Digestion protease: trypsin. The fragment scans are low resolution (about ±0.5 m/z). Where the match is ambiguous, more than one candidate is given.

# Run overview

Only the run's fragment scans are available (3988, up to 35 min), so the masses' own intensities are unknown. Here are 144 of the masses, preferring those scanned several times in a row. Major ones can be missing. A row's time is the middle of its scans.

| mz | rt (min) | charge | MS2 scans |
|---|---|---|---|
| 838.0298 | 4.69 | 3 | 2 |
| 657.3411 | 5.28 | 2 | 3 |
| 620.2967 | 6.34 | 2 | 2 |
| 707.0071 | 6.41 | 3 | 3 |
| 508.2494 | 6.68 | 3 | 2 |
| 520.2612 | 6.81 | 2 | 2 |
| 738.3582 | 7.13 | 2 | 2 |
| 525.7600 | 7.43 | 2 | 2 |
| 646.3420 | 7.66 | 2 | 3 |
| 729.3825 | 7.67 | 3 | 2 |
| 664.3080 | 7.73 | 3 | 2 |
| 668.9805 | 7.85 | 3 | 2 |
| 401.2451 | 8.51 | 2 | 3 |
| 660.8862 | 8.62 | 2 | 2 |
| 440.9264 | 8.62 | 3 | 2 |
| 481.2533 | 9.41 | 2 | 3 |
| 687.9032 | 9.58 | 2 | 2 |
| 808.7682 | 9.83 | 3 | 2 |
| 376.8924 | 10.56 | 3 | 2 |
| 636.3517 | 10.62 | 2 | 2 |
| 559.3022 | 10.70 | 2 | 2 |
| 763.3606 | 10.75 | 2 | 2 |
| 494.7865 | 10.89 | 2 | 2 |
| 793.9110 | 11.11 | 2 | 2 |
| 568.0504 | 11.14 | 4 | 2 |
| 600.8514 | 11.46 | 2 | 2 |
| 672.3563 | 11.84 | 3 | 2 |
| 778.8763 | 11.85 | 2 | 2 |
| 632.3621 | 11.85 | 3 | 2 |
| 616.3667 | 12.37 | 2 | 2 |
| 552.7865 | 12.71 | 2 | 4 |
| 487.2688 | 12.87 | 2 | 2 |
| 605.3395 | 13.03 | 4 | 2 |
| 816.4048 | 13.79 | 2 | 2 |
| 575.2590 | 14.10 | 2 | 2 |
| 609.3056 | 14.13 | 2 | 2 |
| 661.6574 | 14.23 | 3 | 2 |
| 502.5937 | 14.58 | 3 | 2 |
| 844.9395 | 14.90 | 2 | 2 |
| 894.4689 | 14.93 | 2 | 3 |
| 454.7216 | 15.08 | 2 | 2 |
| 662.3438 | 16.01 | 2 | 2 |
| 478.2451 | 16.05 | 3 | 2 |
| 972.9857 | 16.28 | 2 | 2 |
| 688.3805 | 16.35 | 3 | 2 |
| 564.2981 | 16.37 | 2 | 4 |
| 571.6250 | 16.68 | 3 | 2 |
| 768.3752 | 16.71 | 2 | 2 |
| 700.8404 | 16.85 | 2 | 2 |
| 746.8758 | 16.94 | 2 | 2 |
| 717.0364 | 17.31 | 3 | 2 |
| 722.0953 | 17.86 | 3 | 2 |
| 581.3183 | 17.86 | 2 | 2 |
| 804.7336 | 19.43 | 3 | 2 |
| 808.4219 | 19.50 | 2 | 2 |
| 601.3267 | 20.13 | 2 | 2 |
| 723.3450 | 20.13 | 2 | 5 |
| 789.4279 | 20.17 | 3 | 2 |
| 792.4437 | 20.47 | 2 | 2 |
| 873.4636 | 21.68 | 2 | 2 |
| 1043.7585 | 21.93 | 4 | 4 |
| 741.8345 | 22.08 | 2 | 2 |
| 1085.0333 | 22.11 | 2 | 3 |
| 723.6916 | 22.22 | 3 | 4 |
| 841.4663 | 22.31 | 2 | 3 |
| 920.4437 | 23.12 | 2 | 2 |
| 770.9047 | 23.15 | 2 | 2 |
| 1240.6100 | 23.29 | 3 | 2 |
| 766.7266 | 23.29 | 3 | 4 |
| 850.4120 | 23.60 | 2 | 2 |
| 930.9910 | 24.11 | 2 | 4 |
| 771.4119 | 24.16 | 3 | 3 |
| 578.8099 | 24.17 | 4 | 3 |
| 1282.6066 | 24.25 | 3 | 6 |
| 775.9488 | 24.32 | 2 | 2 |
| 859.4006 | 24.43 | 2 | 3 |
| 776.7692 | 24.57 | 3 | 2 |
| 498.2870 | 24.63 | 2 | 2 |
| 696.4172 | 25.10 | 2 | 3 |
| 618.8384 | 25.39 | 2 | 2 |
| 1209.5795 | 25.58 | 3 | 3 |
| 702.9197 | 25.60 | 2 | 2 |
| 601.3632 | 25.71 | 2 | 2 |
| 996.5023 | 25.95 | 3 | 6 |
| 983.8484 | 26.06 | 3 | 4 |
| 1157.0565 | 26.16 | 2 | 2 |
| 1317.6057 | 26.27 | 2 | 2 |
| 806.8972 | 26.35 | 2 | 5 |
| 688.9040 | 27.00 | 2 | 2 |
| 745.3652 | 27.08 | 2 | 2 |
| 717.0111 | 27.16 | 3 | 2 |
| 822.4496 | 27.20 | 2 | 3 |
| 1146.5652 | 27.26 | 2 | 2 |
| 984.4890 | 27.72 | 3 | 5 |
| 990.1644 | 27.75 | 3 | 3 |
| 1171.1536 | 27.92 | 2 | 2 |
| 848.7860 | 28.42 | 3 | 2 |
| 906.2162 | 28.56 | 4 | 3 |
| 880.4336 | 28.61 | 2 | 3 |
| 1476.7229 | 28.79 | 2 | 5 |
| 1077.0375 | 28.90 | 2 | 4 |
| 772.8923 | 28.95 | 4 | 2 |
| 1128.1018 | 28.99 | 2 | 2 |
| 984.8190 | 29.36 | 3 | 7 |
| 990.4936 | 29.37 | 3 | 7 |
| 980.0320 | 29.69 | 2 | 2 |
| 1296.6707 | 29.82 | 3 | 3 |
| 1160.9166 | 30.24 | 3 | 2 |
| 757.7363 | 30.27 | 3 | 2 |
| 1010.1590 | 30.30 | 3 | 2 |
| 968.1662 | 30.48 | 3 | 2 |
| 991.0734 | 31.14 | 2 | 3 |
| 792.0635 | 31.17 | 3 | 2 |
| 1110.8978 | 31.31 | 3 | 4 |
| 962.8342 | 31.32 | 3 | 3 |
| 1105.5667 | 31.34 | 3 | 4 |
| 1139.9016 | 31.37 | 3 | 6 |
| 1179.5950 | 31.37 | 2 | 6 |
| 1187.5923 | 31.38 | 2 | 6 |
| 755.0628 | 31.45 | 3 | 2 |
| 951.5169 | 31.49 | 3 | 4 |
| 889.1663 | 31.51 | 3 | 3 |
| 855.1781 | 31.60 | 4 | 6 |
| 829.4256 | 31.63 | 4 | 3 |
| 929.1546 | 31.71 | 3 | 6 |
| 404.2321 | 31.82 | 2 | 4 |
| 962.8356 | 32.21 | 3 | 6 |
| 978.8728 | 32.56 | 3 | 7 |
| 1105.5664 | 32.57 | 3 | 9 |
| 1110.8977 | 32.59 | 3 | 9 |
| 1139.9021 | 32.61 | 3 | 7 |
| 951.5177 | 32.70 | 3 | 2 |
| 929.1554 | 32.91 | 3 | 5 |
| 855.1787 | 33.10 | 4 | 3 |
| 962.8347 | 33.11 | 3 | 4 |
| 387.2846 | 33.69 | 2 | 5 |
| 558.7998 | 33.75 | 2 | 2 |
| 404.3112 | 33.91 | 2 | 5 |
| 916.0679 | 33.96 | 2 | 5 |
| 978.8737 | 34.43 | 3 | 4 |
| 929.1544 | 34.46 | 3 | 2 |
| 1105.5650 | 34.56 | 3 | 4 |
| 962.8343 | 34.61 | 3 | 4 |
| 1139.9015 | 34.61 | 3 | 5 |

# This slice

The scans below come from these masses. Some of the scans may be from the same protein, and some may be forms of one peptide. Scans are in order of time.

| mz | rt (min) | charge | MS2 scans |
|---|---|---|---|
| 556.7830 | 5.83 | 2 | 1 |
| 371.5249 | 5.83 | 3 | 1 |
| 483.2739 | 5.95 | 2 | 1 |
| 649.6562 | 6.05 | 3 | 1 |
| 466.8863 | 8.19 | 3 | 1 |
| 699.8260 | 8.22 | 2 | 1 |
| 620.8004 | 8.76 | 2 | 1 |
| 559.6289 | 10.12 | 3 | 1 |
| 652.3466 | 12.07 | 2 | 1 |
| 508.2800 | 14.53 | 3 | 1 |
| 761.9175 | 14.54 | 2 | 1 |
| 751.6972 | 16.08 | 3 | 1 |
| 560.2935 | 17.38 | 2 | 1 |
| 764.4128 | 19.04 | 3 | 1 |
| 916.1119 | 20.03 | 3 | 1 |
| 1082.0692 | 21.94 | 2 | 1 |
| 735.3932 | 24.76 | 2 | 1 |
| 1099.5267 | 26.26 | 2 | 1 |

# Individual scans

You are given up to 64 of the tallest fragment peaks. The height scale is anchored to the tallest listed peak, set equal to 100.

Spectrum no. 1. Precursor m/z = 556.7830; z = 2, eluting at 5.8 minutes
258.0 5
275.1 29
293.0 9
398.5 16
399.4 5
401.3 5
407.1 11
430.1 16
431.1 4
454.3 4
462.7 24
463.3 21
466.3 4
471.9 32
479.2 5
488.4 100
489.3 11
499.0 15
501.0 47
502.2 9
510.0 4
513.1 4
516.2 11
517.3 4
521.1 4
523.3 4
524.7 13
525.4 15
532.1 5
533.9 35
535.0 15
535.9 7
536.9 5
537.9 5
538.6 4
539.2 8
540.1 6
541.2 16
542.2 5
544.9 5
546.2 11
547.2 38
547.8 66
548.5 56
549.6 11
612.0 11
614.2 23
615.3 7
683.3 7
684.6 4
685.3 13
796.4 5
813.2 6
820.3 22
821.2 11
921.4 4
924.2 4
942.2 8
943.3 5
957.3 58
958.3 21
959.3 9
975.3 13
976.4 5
Fragment ions:
m/z 293.0: y2 +HH
m/z 430.1: y3 +H
m/z 501.0: y4 +A
m/z 614.2: y5 +L
m/z 685.3: y6 +A
m/z 813.2: y7 +Q
m/z 407.1: y7²⁺
m/z 471.9: y8²⁺ +E
m/z 521.1: y9²⁺ +V
m/z 683.3: b7
m/z 820.3: b8 +H
m/z 957.3: b9 +H
m/z 275.1: y2-H2O
m/z 796.4: y7-NH3
m/z 547.8: precursor-H2O²⁺
m/z 548.5: precursor-NH3²⁺
m/z 431.1: y3 13C
m/z 502.2: y4 13C
m/z 615.3: y5 13C
m/z 821.2: b8 13C
m/z 958.3: b9 13C
Best hit: AVEQALAHHH [99%]
Protein: Carbon monoxide dehydrogenase medium chain (cutM, A0ABN9I1L3, Ralstonia pickettii)

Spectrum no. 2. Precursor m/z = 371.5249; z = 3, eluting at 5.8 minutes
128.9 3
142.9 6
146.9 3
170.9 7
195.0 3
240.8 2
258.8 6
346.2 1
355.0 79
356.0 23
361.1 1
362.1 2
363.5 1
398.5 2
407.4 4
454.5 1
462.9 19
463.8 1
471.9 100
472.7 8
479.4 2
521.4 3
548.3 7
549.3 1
The same neutral mass as scan 1, at another charge and at about the same time. Recurring here: that scan's y7²⁺, y8²⁺ and y9²⁺.
Fragment ions:
m/z 407.4: y7²⁺
m/z 471.9: y8²⁺ +E
m/z 521.4: y9²⁺ +V
m/z 479.4: b9²⁺
m/z 462.9: y8-H2O²⁺
Best hit: AVEQALAHHH [98%]
Protein: Carbon monoxide dehydrogenase medium chain (cutM, A0ABN9I1L3, Ralstonia pickettii)

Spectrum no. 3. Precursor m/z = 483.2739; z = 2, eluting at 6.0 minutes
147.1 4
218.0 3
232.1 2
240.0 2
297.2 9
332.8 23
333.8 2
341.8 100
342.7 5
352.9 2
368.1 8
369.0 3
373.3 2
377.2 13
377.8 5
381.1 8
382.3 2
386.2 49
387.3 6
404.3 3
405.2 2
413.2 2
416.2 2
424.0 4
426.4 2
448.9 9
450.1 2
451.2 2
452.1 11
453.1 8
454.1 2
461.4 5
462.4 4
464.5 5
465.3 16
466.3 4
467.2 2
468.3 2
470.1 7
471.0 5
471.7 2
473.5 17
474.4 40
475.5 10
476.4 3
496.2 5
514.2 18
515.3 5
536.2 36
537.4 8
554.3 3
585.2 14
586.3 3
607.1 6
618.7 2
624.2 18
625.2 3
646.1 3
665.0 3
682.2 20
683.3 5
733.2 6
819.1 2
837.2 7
Fragment ions:
m/z 147.1: y1 +K
m/z 381.1: y3 +AY
m/z 452.1: y4 +A
m/z 386.2: b4
m/z 514.2: b5 +K
m/z 585.2: b6 +A
m/z 297.2: b3-H2O
m/z 368.1: b4-H2O
m/z 496.2: b5-H2O
m/z 474.4: precursor-H2O²⁺
m/z 382.3: y3 13C
m/z 387.3: b4 13C
m/z 515.3: b5 13C
m/z 586.3: b6 13C
Best hit: KADAKAAYK [80%] / other [20%]
Protein: Uncharacterized protein (DEE74_27195, A0A1C0XH54, Ralstonia pickettii), if the peptide is right

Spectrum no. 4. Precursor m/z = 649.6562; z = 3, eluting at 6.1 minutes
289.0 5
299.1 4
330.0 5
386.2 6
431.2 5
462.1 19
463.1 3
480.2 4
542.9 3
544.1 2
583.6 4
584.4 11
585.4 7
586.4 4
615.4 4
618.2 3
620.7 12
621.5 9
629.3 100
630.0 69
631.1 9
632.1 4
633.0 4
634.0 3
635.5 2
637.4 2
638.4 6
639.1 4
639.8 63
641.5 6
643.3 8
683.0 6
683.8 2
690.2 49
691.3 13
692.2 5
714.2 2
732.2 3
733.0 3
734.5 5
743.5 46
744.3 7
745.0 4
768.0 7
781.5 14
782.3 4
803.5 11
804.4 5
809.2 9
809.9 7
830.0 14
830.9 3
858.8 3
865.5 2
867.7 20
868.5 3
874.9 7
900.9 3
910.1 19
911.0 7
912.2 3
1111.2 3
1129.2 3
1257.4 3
Fragment ions: no assignments
Best hit: no peptide assigned

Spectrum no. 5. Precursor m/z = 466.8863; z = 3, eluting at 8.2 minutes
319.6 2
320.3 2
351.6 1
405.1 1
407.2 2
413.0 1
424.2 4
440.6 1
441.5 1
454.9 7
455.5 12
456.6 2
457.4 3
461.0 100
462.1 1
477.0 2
Fragment ions:
m/z 319.6: y4²⁺
m/z 424.2: y10³⁺
m/z 461.0: precursor-H2O³⁺
Best hit: EGPYKADHYRY [90%]
Protein: Adenosylhomocysteinase (ahcY, A0A7X2HQ04, Ralstonia pickettii)

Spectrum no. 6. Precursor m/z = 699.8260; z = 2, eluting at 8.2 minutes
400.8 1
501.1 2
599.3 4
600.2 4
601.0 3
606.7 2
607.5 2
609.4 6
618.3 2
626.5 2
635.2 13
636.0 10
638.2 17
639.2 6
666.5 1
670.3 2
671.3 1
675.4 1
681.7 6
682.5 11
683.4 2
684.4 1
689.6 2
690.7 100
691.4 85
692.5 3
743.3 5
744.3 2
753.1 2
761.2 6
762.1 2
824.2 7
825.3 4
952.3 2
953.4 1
Fragment ions:
m/z 501.1: y3 +YRY
m/z 638.2: y4 +H
m/z 753.1: y5 +D
m/z 824.2: y6 +A
m/z 606.7: y9²⁺ +PYK
m/z 635.2: y10²⁺ +G
m/z 761.2: b7
m/z 743.3: b7-H2O
m/z 618.3: a6
m/z 690.7: precursor-H2O²⁺
m/z 639.2: y4 13C
m/z 762.1: b7 13C
m/z 825.3: y6 13C
Best hit: EGPYKADHYRY [99%]
Protein: Adenosylhomocysteinase (ahcY, A0A7X2HQ04, Ralstonia pickettii)

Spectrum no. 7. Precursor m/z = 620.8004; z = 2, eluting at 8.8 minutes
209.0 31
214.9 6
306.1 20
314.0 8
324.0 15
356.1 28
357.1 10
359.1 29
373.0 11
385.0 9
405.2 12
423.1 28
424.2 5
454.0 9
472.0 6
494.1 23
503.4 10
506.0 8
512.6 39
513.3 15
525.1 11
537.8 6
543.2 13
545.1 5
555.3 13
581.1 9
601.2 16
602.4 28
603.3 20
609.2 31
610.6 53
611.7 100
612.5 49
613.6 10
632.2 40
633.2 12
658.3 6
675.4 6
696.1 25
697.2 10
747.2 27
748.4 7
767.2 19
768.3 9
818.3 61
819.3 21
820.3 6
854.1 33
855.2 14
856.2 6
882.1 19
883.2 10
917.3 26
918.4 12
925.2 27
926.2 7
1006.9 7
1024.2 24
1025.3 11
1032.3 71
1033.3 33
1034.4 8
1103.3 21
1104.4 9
Fragment ions:
m/z 359.1: y3 +IAR
m/z 545.1: y5 +AD
m/z 632.2: y6 +S
m/z 747.2: y7 +D
m/z 818.3: y8 +A
m/z 917.3: y9 +V
m/z 1032.3: y10 +D
m/z 1103.3: y11 +A
m/z 209.0: b2 +HA
m/z 324.0: b3 +D
m/z 423.1: b4 +V
m/z 494.1: b5 +A
m/z 609.2: b6 +D
m/z 696.1: b7 +S
m/z 767.2: b8 +A
m/z 882.1: b9 +D
m/z 306.1: b3-H2O
m/z 581.1: a6
m/z 611.7: precursor-H2O²⁺
m/z 424.2: b4 13C
m/z 633.2: y6 13C
m/z 697.2: b7 13C
m/z 748.4: y7 13C
m/z 768.3: b8 13C
m/z 819.3: y8 13C
m/z 883.2: b9 13C
m/z 918.4: y9 13C
m/z 1033.3: y10 13C
m/z 1104.4: y11 13C
Best hit: HADVADSADIAR [99%]
Protein: Carbon monoxide dehydrogenase medium chain (cutM, A0ABN9I1L3, Ralstonia pickettii)

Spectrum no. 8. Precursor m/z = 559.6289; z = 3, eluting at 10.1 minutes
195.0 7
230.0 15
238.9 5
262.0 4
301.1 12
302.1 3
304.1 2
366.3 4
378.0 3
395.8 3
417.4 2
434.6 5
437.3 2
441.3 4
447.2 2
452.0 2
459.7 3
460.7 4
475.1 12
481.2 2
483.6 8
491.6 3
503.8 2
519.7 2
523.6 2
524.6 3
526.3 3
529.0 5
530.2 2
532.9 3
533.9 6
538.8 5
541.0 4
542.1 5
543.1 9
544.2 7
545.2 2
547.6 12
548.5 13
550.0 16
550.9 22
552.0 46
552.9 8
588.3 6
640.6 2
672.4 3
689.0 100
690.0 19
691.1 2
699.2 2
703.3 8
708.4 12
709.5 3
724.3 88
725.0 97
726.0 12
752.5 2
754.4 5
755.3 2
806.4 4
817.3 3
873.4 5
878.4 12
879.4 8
Fragment ions:
m/z 672.4: y6
m/z 689.0: y13²⁺
m/z 724.3: y14²⁺ +A
m/z 230.0: b2 +TQ
m/z 301.1: b3 +A
m/z 552.0: b11²⁺
m/z 708.4: b14²⁺ +ALE
Best hit: TQAPAQVTAHPALESR [99%]
Protein: Alpha/beta fold hydrolase (GJQ57_17530, A0A7X2LC11, Ralstonia pickettii)

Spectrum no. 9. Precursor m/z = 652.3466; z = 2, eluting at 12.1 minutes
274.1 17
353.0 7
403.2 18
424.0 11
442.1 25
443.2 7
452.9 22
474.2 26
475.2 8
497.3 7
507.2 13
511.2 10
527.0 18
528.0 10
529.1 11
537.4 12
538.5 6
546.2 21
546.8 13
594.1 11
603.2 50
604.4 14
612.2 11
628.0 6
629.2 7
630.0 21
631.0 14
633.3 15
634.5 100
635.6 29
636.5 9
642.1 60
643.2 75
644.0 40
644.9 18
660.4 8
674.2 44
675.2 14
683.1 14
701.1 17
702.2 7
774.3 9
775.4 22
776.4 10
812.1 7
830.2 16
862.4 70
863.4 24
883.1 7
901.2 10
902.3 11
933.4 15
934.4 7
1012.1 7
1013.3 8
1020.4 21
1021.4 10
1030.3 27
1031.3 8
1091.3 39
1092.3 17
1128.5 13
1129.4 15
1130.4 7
Fragment ions:
m/z 274.1: y2 +VR
m/z 403.2: y3 +E
m/z 474.2: y4 +A
m/z 603.2: y5 +E
m/z 674.2: y6 +A
m/z 775.4: y7 +T
m/z 862.4: y8 +S
m/z 933.4: y9 +A
m/z 1020.4: y10 +S
m/z 1091.3: y11 +A
m/z 546.2: y11²⁺
m/z 442.1: b5
m/z 529.1: b6 +S
m/z 630.0: b7 +T
m/z 701.1: b8 +A
m/z 830.2: b9 +E
m/z 901.2: b10 +A
m/z 1030.3: b11 +E
m/z 1129.4: b12 +V
m/z 353.0: b4-H2O
m/z 511.2: b6-H2O
m/z 612.2: b7-H2O
m/z 812.1: b9-H2O
m/z 643.2: precursor-H2O²⁺
m/z 443.2: b5 13C
m/z 475.2: y4 13C
m/z 604.4: y5 13C
m/z 675.2: y6 13C
m/z 702.2: b8 13C
m/z 776.4: y7 13C
m/z 863.4: y8 13C
m/z 934.4: y9 13C
m/z 1021.4: y10 13C
m/z 1031.3: b11 13C
m/z 1092.3: y11 13C
m/z 1130.4: b12 13C
Best hit: VLASASTAEAEVR [99%]
Protein: Large ribosomal subunit protein uL18 (rplR, B2UEK3, Ralstonia pickettii)

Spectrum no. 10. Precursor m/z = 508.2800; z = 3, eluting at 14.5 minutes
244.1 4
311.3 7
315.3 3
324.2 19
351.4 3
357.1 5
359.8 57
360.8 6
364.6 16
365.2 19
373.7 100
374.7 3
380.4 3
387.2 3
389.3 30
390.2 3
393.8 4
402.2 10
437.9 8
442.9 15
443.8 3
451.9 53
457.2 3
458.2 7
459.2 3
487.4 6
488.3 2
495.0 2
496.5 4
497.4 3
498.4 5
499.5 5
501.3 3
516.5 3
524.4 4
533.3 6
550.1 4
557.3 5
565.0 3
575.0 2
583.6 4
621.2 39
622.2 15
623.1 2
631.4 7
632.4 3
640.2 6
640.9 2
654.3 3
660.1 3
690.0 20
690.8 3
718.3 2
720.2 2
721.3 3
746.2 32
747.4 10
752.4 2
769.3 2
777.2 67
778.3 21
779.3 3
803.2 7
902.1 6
Fragment ions:
m/z 357.1: y3 +LPK
m/z 621.2: y5 +YT
m/z 720.2: y6 +V
m/z 777.2: y7 +G
m/z 389.3: y7²⁺
m/z 690.0: y12²⁺
m/z 550.1: b5
m/z 324.2: b6²⁺ +P
m/z 746.2: b7 +V
m/z 373.7: b7²⁺
m/z 803.2: b8 +G
m/z 402.2: b8²⁺
m/z 451.9: b9²⁺ +V
m/z 583.6: b11²⁺ +YT
m/z 640.2: b12²⁺ +L
m/z 364.6: b7-H2O²⁺
m/z 442.9: b9-H2O²⁺ or b9-NH3²⁺
m/z 622.2: y5 13C
m/z 747.4: b7 13C
m/z 778.3: y7 13C
Best hit: GSNKYPVGVYTLPK [99%]
Protein: Adenosylhomocysteinase (ahcY, A0A7X2HQ04, Ralstonia pickettii)

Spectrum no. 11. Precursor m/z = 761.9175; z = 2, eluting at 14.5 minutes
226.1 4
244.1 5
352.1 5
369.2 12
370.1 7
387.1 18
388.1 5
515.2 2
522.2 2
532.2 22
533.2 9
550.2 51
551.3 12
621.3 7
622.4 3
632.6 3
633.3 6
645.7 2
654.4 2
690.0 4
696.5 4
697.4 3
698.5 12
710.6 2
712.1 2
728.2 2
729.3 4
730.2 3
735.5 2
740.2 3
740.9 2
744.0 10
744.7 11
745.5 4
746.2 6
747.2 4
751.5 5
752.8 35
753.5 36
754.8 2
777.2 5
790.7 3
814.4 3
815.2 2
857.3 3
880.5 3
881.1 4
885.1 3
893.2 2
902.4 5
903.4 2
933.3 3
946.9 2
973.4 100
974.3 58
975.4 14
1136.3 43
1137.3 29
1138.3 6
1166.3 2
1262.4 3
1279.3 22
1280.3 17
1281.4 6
Same neutral mass as scan 10, at another charge and at about the same time. The peaks in common include scan 10's b5, b7, y5, y7 and y12²⁺.
Fragment ions:
m/z 244.1: y2 +PK
m/z 621.3: y5 +YTL
m/z 777.2: y7 +GV
m/z 973.4: y9 +PV
m/z 1136.3: y10 +Y
m/z 690.0: y12²⁺ +NK
m/z 387.1: b4
m/z 550.2: b5 +Y
m/z 746.2: b7 +PV
m/z 902.4: b9 +GV
m/z 1166.3: b11 +YT
m/z 1279.3: b12 +L
m/z 226.1: y2-H2O
m/z 369.2: b4-H2O
m/z 532.2: b5-H2O
m/z 728.2: b7-H2O
m/z 729.3: b7-NH3
m/z 1262.4: b12-NH3
m/z 522.2: a5
m/z 752.8: precursor-H2O²⁺
m/z 388.1: b4 13C
m/z 551.3: b5 13C
m/z 622.4: y5 13C
m/z 747.2: b7 13C
m/z 903.4: b9 13C
m/z 974.3: y9 13C
m/z 1137.3: y10 13C
m/z 1280.3: b12 13C
Best hit: GSNKYPVGVYTLPK [99%]
Protein: Adenosylhomocysteinase (ahcY, A0A7X2HQ04, Ralstonia pickettii)

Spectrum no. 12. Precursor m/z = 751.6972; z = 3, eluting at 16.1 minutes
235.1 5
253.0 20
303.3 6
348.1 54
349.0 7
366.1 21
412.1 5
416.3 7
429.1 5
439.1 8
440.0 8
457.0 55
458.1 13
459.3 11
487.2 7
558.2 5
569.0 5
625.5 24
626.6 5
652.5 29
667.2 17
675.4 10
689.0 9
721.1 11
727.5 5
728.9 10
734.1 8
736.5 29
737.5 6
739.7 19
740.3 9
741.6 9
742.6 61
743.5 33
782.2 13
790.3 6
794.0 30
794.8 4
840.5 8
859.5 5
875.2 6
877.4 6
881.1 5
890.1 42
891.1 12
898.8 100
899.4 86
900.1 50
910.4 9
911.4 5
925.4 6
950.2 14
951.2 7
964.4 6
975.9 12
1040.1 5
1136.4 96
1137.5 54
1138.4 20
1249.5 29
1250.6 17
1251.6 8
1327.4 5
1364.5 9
Fragment ions: no assignments
Best hit: no peptide assigned

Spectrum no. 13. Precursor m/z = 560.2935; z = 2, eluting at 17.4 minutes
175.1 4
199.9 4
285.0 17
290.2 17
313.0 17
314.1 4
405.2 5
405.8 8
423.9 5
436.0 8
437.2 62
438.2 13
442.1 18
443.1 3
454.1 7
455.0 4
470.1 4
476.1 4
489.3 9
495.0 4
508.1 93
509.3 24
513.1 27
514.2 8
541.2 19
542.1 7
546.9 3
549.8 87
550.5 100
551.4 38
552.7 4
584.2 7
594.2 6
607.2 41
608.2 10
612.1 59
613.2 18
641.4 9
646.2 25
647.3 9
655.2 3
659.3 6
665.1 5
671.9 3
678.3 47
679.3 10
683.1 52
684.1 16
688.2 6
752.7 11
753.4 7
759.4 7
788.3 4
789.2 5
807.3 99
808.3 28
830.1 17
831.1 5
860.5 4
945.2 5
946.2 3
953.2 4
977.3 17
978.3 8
Fragment ions:
m/z 175.1: y1 +R
m/z 290.2: y2 +D
m/z 437.2: y3 +F
m/z 508.1: y4 +A
m/z 607.2: y5 +V
m/z 678.3: y6 +A
m/z 807.3: y7 +E
m/z 977.3: y9 +GI
m/z 489.3: y9²⁺
m/z 199.9: b3 +AAG
m/z 313.0: b4 +I
m/z 442.1: b5 +E
m/z 513.1: b6 +A
m/z 612.1: b7 +V
m/z 683.1: b8 +A
m/z 830.1: b9 +F
m/z 945.2: b10 +D
m/z 789.2: y7-H2O
m/z 423.9: b5-H2O
m/z 495.0: b6-H2O
m/z 594.2: b7-H2O
m/z 665.1: b8-H2O
m/z 285.0: a4
m/z 584.2: a7
m/z 655.2: a8
m/z 438.2: y3 13C
m/z 443.1: b5 13C
m/z 509.3: y4 13C
m/z 514.2: b6 13C
m/z 608.2: y5 13C
m/z 613.2: b7 13C
m/z 679.3: y6 13C
m/z 684.1: b8 13C
m/z 808.3: y7 13C
m/z 831.1: b9 13C
m/z 946.2: b10 13C
m/z 978.3: y9 13C
Best hit: AAGIEAVAFDR [99%]
Protein: Large ribosomal subunit protein uL18 (rplR, B2UEK3, Ralstonia pickettii)

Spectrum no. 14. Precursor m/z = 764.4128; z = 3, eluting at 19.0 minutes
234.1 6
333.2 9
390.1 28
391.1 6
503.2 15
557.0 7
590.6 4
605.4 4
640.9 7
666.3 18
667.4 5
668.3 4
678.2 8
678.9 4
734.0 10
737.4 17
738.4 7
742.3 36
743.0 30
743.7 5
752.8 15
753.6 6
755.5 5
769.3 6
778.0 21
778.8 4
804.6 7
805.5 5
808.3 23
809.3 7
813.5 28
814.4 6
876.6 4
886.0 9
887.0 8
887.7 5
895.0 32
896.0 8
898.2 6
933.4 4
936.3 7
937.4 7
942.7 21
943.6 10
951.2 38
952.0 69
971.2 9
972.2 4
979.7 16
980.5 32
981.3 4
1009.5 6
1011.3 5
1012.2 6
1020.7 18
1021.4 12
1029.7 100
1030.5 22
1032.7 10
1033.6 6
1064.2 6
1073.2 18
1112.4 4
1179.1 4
Fragment ions:
m/z 234.1: y2 +SK
m/z 333.2: y3 +V
m/z 390.1: y4 +G
m/z 503.2: y5 +I
m/z 666.3: y6 +Y
m/z 737.4: y7 +A
m/z 808.3: y8 +A
m/z 936.3: y9 +Q
m/z 640.9: y12²⁺ +TDQ
m/z 769.3: b7
m/z 898.2: b8 +E
m/z 1011.3: b9 +L
m/z 1112.4: b10 +T
m/z 557.0: b10²⁺
m/z 678.2: b12²⁺ +DQ
m/z 742.3: b13²⁺ +Q
m/z 778.0: b14²⁺ +A
m/z 813.5: b15²⁺ +A
m/z 895.0: b16²⁺ +Y
m/z 952.0: b17²⁺ +I
m/z 980.5: b18²⁺ +G
m/z 1029.7: b19²⁺ +V
m/z 752.8: y14-H2O²⁺
m/z 886.0: b16-H2O²⁺
m/z 942.7: b17-H2O²⁺
m/z 1020.7: b19-H2O²⁺
m/z 1073.2: b20²⁺ or y20-H2O²⁺
m/z 391.1: y4 13C
m/z 667.4: y6 13C
m/z 738.4: y7 13C
m/z 809.3: y8 13C
Best hit: KLNAQLTELTDQQAAYIGVSK [99%]
Protein: Adenosylhomocysteinase (ahcY, A0A7X2HQ04, Ralstonia pickettii)

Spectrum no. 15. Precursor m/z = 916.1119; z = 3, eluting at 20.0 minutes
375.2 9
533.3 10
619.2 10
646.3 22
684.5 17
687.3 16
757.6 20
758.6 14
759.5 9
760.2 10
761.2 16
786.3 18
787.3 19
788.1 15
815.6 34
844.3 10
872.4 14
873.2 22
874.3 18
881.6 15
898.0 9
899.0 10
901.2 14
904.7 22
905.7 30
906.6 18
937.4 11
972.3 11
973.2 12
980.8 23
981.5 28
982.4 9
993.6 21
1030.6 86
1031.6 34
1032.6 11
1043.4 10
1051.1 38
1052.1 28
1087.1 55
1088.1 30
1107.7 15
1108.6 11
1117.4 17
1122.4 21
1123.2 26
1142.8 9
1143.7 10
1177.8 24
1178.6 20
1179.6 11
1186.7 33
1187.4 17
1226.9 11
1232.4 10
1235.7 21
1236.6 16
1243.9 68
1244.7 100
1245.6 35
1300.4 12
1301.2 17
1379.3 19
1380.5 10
Fragment ions:
m/z 533.3: y5
m/z 646.3: y6 +I
m/z 761.2: y7 +D
m/z 1117.4: y10 +NEI
m/z 787.3: y14²⁺
m/z 844.3: y15²⁺ +I
m/z 901.2: y16²⁺ +N
m/z 1030.6: y18²⁺ +VC(cam)
m/z 1087.1: y19²⁺ +I
m/z 1122.4: y20²⁺ +A
m/z 1243.9: y22²⁺ +DQ
m/z 687.3: b6
m/z 786.3: b7 +V
m/z 684.5: b12²⁺
m/z 815.6: b14²⁺ +FD
m/z 872.4: b15²⁺ +N
m/z 937.4: b16²⁺ +E
m/z 993.6: b17²⁺ +I
m/z 1051.1: b18²⁺ +D
m/z 1107.7: b19²⁺ +I
m/z 1043.4: b9-NH3
m/z 375.2: y3 or b3
m/z 1177.8: b21-H2O²⁺ or y21-H2O²⁺
m/z 1186.7: y21²⁺ or b21²⁺
Best hit: MKDQAIVC(cam)NIGHFDNEIDIASVEK [99%]
Protein: Adenosylhomocysteinase (ahcY, A0A7X2HQ04, Ralstonia pickettii)

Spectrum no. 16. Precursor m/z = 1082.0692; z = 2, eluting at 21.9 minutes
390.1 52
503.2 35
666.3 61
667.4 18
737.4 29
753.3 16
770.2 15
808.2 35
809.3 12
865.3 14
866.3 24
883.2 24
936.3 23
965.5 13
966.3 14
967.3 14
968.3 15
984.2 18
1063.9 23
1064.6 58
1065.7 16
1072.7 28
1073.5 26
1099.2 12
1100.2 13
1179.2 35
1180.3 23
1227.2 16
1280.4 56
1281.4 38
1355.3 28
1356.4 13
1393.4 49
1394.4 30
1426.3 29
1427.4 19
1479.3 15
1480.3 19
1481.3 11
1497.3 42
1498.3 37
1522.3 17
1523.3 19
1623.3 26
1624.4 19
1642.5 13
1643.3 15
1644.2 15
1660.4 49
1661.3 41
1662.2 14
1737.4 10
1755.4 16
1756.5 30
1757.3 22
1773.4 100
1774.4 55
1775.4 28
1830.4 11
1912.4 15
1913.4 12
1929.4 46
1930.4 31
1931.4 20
Relative to scan 14, this peptide measures about 128.09 Da lighter. Recurring here: that scan's y4, y5, y6, y7, y8 and y9. Moved by the same mass: scan 14's b8 to 770.2 (b7 here), b9 to 883.2 (b8 here), b10 to 984.2 (b9 here).
Fragment ions:
m/z 390.1: y4
m/z 503.2: y5 +I
m/z 666.3: y6 +Y
m/z 737.4: y7 +A
m/z 808.2: y8 +A
m/z 936.3: y9 +Q
m/z 1064.6: y10 +Q
m/z 1179.2: y11 +D
m/z 1280.4: y12 +T
m/z 1393.4: y13 +L
m/z 968.3: y18²⁺
m/z 770.2: b7
m/z 883.2: b8 +L
m/z 984.2: b9 +T
m/z 1099.2: b10 +D
m/z 1227.2: b11 +Q
m/z 1355.3: b12 +Q
m/z 1426.3: b13 +A
m/z 1497.3: b14 +A
m/z 1660.4: b15 +Y
m/z 753.3: b7-NH3
m/z 865.3: b8-H2O
m/z 866.3: b8-NH3
m/z 966.3: b9-H2O
m/z 1642.5: b15-H2O
m/z 1072.7: precursor-H2O²⁺
m/z 667.4: y6 13C
m/z 809.3: y8 13C
m/z 1065.7: y10 13C
m/z 1180.3: y11 13C
m/z 1281.4: y12 13C
m/z 1356.4: b12 13C
m/z 1394.4: y13 13C
m/z 1427.4: b13 13C
m/z 1498.3: b14 13C
m/z 1661.3: b15 13C
Best hit: LNAQLTELTDQQAAYIGVSK [99%]
Protein: Adenosylhomocysteinase (ahcY, A0A7X2HQ04, Ralstonia pickettii)

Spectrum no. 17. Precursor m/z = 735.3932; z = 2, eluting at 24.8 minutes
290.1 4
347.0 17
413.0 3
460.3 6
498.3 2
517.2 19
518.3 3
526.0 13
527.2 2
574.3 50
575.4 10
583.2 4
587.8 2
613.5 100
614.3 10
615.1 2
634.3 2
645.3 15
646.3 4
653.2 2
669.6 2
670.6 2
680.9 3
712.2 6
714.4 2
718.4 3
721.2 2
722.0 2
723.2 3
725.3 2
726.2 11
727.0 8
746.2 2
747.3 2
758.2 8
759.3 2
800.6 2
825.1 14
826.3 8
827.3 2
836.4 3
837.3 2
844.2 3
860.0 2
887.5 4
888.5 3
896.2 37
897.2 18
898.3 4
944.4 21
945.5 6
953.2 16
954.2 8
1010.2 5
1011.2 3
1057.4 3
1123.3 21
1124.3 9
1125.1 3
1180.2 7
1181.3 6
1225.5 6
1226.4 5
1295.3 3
Fragment ions:
m/z 290.1: y2 +DR
m/z 347.0: y3 +G
m/z 460.3: y4 +I
m/z 517.2: y5 +G
m/z 574.3: y6 +G
m/z 645.3: y7 +A
m/z 758.2: y8 +L
m/z 887.5: y9 +E
m/z 944.4: y10 +G
m/z 1057.4: y11 +L
m/z 1225.5: y13 +PA
m/z 613.5: y13²⁺
m/z 413.0: b4
m/z 526.0: b5 +L
m/z 583.2: b6 +G
m/z 712.2: b7 +E
m/z 825.1: b8 +L
m/z 896.2: b9 +A
m/z 953.2: b10 +G
m/z 1123.3: b12 +GI
m/z 726.2: precursor-H2O²⁺
m/z 518.3: y5 13C
m/z 527.2: b5 13C
m/z 575.4: y6 13C
m/z 646.3: y7 13C
m/z 759.3: y8 13C
m/z 826.3: b8 13C
m/z 897.2: b9 13C
m/z 945.5: y10 13C
m/z 954.2: b10 13C
m/z 1124.3: b12 13C
m/z 1226.4: y13 13C
Best hit: MLPALGELAGGIGDR [99%]
Protein: Carbon monoxide dehydrogenase medium chain (cutM, A0ABN9I1L3, Ralstonia pickettii)

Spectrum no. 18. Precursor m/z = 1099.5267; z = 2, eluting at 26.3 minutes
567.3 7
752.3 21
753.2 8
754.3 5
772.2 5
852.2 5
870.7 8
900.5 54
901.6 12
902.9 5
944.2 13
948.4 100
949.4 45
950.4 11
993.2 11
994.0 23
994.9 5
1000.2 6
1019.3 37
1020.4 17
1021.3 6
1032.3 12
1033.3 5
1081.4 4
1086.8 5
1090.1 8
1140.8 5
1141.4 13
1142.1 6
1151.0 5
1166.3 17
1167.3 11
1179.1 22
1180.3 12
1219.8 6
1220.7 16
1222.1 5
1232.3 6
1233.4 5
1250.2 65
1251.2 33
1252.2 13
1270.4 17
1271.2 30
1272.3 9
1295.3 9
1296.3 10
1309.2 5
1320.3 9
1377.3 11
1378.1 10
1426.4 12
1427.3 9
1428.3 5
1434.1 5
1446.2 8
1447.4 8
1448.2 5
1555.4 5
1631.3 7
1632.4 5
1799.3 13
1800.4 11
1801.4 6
Fragment ions:
m/z 567.3: y5
m/z 752.3: y8 +GGA
m/z 948.4: y10 +PV
m/z 1019.3: y11 +A
m/z 1166.3: y12 +F
m/z 1295.3: y13 +E
m/z 1426.4: y14 +M
m/z 1555.4: y15 +E
m/z 900.5: y17²⁺ +PF
m/z 993.2: y19²⁺ +GE
m/z 772.2: b7
m/z 1032.3: b9 +ME
m/z 1179.1: b10 +F
m/z 1250.2: b11 +A
m/z 1232.3: b11-H2O
m/z 753.2: y8 13C
m/z 949.4: y10 13C
m/z 1020.4: y11 13C
m/z 1033.3: b9 13C
m/z 1167.3: y12 13C
m/z 1180.3: b10 13C
m/z 1233.4: b11-H2O 13C
m/z 1251.2: b11 13C
m/z 1427.3: y14 13C
Best hit: VLGEPFEMEFAPVGGAGYEAK [99%]
Protein: 3-isopropylmalate dehydrogenase (leuB, A0A7X2LB09, Ralstonia pickettii)

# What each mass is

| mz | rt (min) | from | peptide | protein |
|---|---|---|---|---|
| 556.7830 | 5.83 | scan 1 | AVEQALAHHH | cutM |
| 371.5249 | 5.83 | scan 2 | AVEQALAHHH | cutM |
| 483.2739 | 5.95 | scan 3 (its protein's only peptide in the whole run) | KADAKAAYK (uncertain) | Uncharacterized protein (A0A1C0XH54), if the peptide is right (rests on one peptide) |
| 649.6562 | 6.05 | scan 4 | unknown | - |
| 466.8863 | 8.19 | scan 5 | EGPYKADHYRY | ahcY |
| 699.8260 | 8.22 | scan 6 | EGPYKADHYRY | ahcY |
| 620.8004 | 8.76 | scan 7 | HADVADSADIAR | cutM |
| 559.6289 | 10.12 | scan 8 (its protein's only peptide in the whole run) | TQAPAQVTAHPALESR | Alpha/beta fold hydrolase (A0A7X2LC11) (rests on one peptide) |
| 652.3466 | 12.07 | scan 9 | VLASASTAEAEVR | rplR |
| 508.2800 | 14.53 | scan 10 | GSNKYPVGVYTLPK | ahcY |
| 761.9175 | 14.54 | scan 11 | GSNKYPVGVYTLPK | ahcY |
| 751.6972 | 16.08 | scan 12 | unknown | - |
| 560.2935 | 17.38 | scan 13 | AAGIEAVAFDR | rplR |
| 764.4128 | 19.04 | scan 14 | KLNAQLTELTDQQAAYIGVSK | ahcY |
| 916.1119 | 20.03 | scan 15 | MKDQAIVC(cam)NIGHFDNEIDIASVEK | ahcY |
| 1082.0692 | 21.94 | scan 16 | LNAQLTELTDQQAAYIGVSK | ahcY |
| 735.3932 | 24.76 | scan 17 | MLPALGELAGGIGDR | cutM |
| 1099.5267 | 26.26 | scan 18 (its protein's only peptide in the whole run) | VLGEPFEMEFAPVGGAGYEAK | leuB (rests on one peptide) |

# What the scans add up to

- Scans 1, 2, 7 and 17: 3 peptides of Carbon monoxide dehydrogenase medium chain (cutM, A0ABN9I1L3, Ralstonia pickettii). These scans cover residues 75-101 and 259-268 of its 268 residues.
- Scans 5, 6, 10, 11, 14, 15 and 16: 5 peptides of Adenosylhomocysteinase (ahcY, A0A7X2HQ04, Ralstonia pickettii). These scans cover residues 330-353, 417-430 and 443-474 of its 474 residues.
- Scans 9 and 13: 2 peptides of Large ribosomal subunit protein uL18 (rplR, B2UEK3, Ralstonia pickettii). These scans cover residues 47-59 and 85-95 of its 118 residues.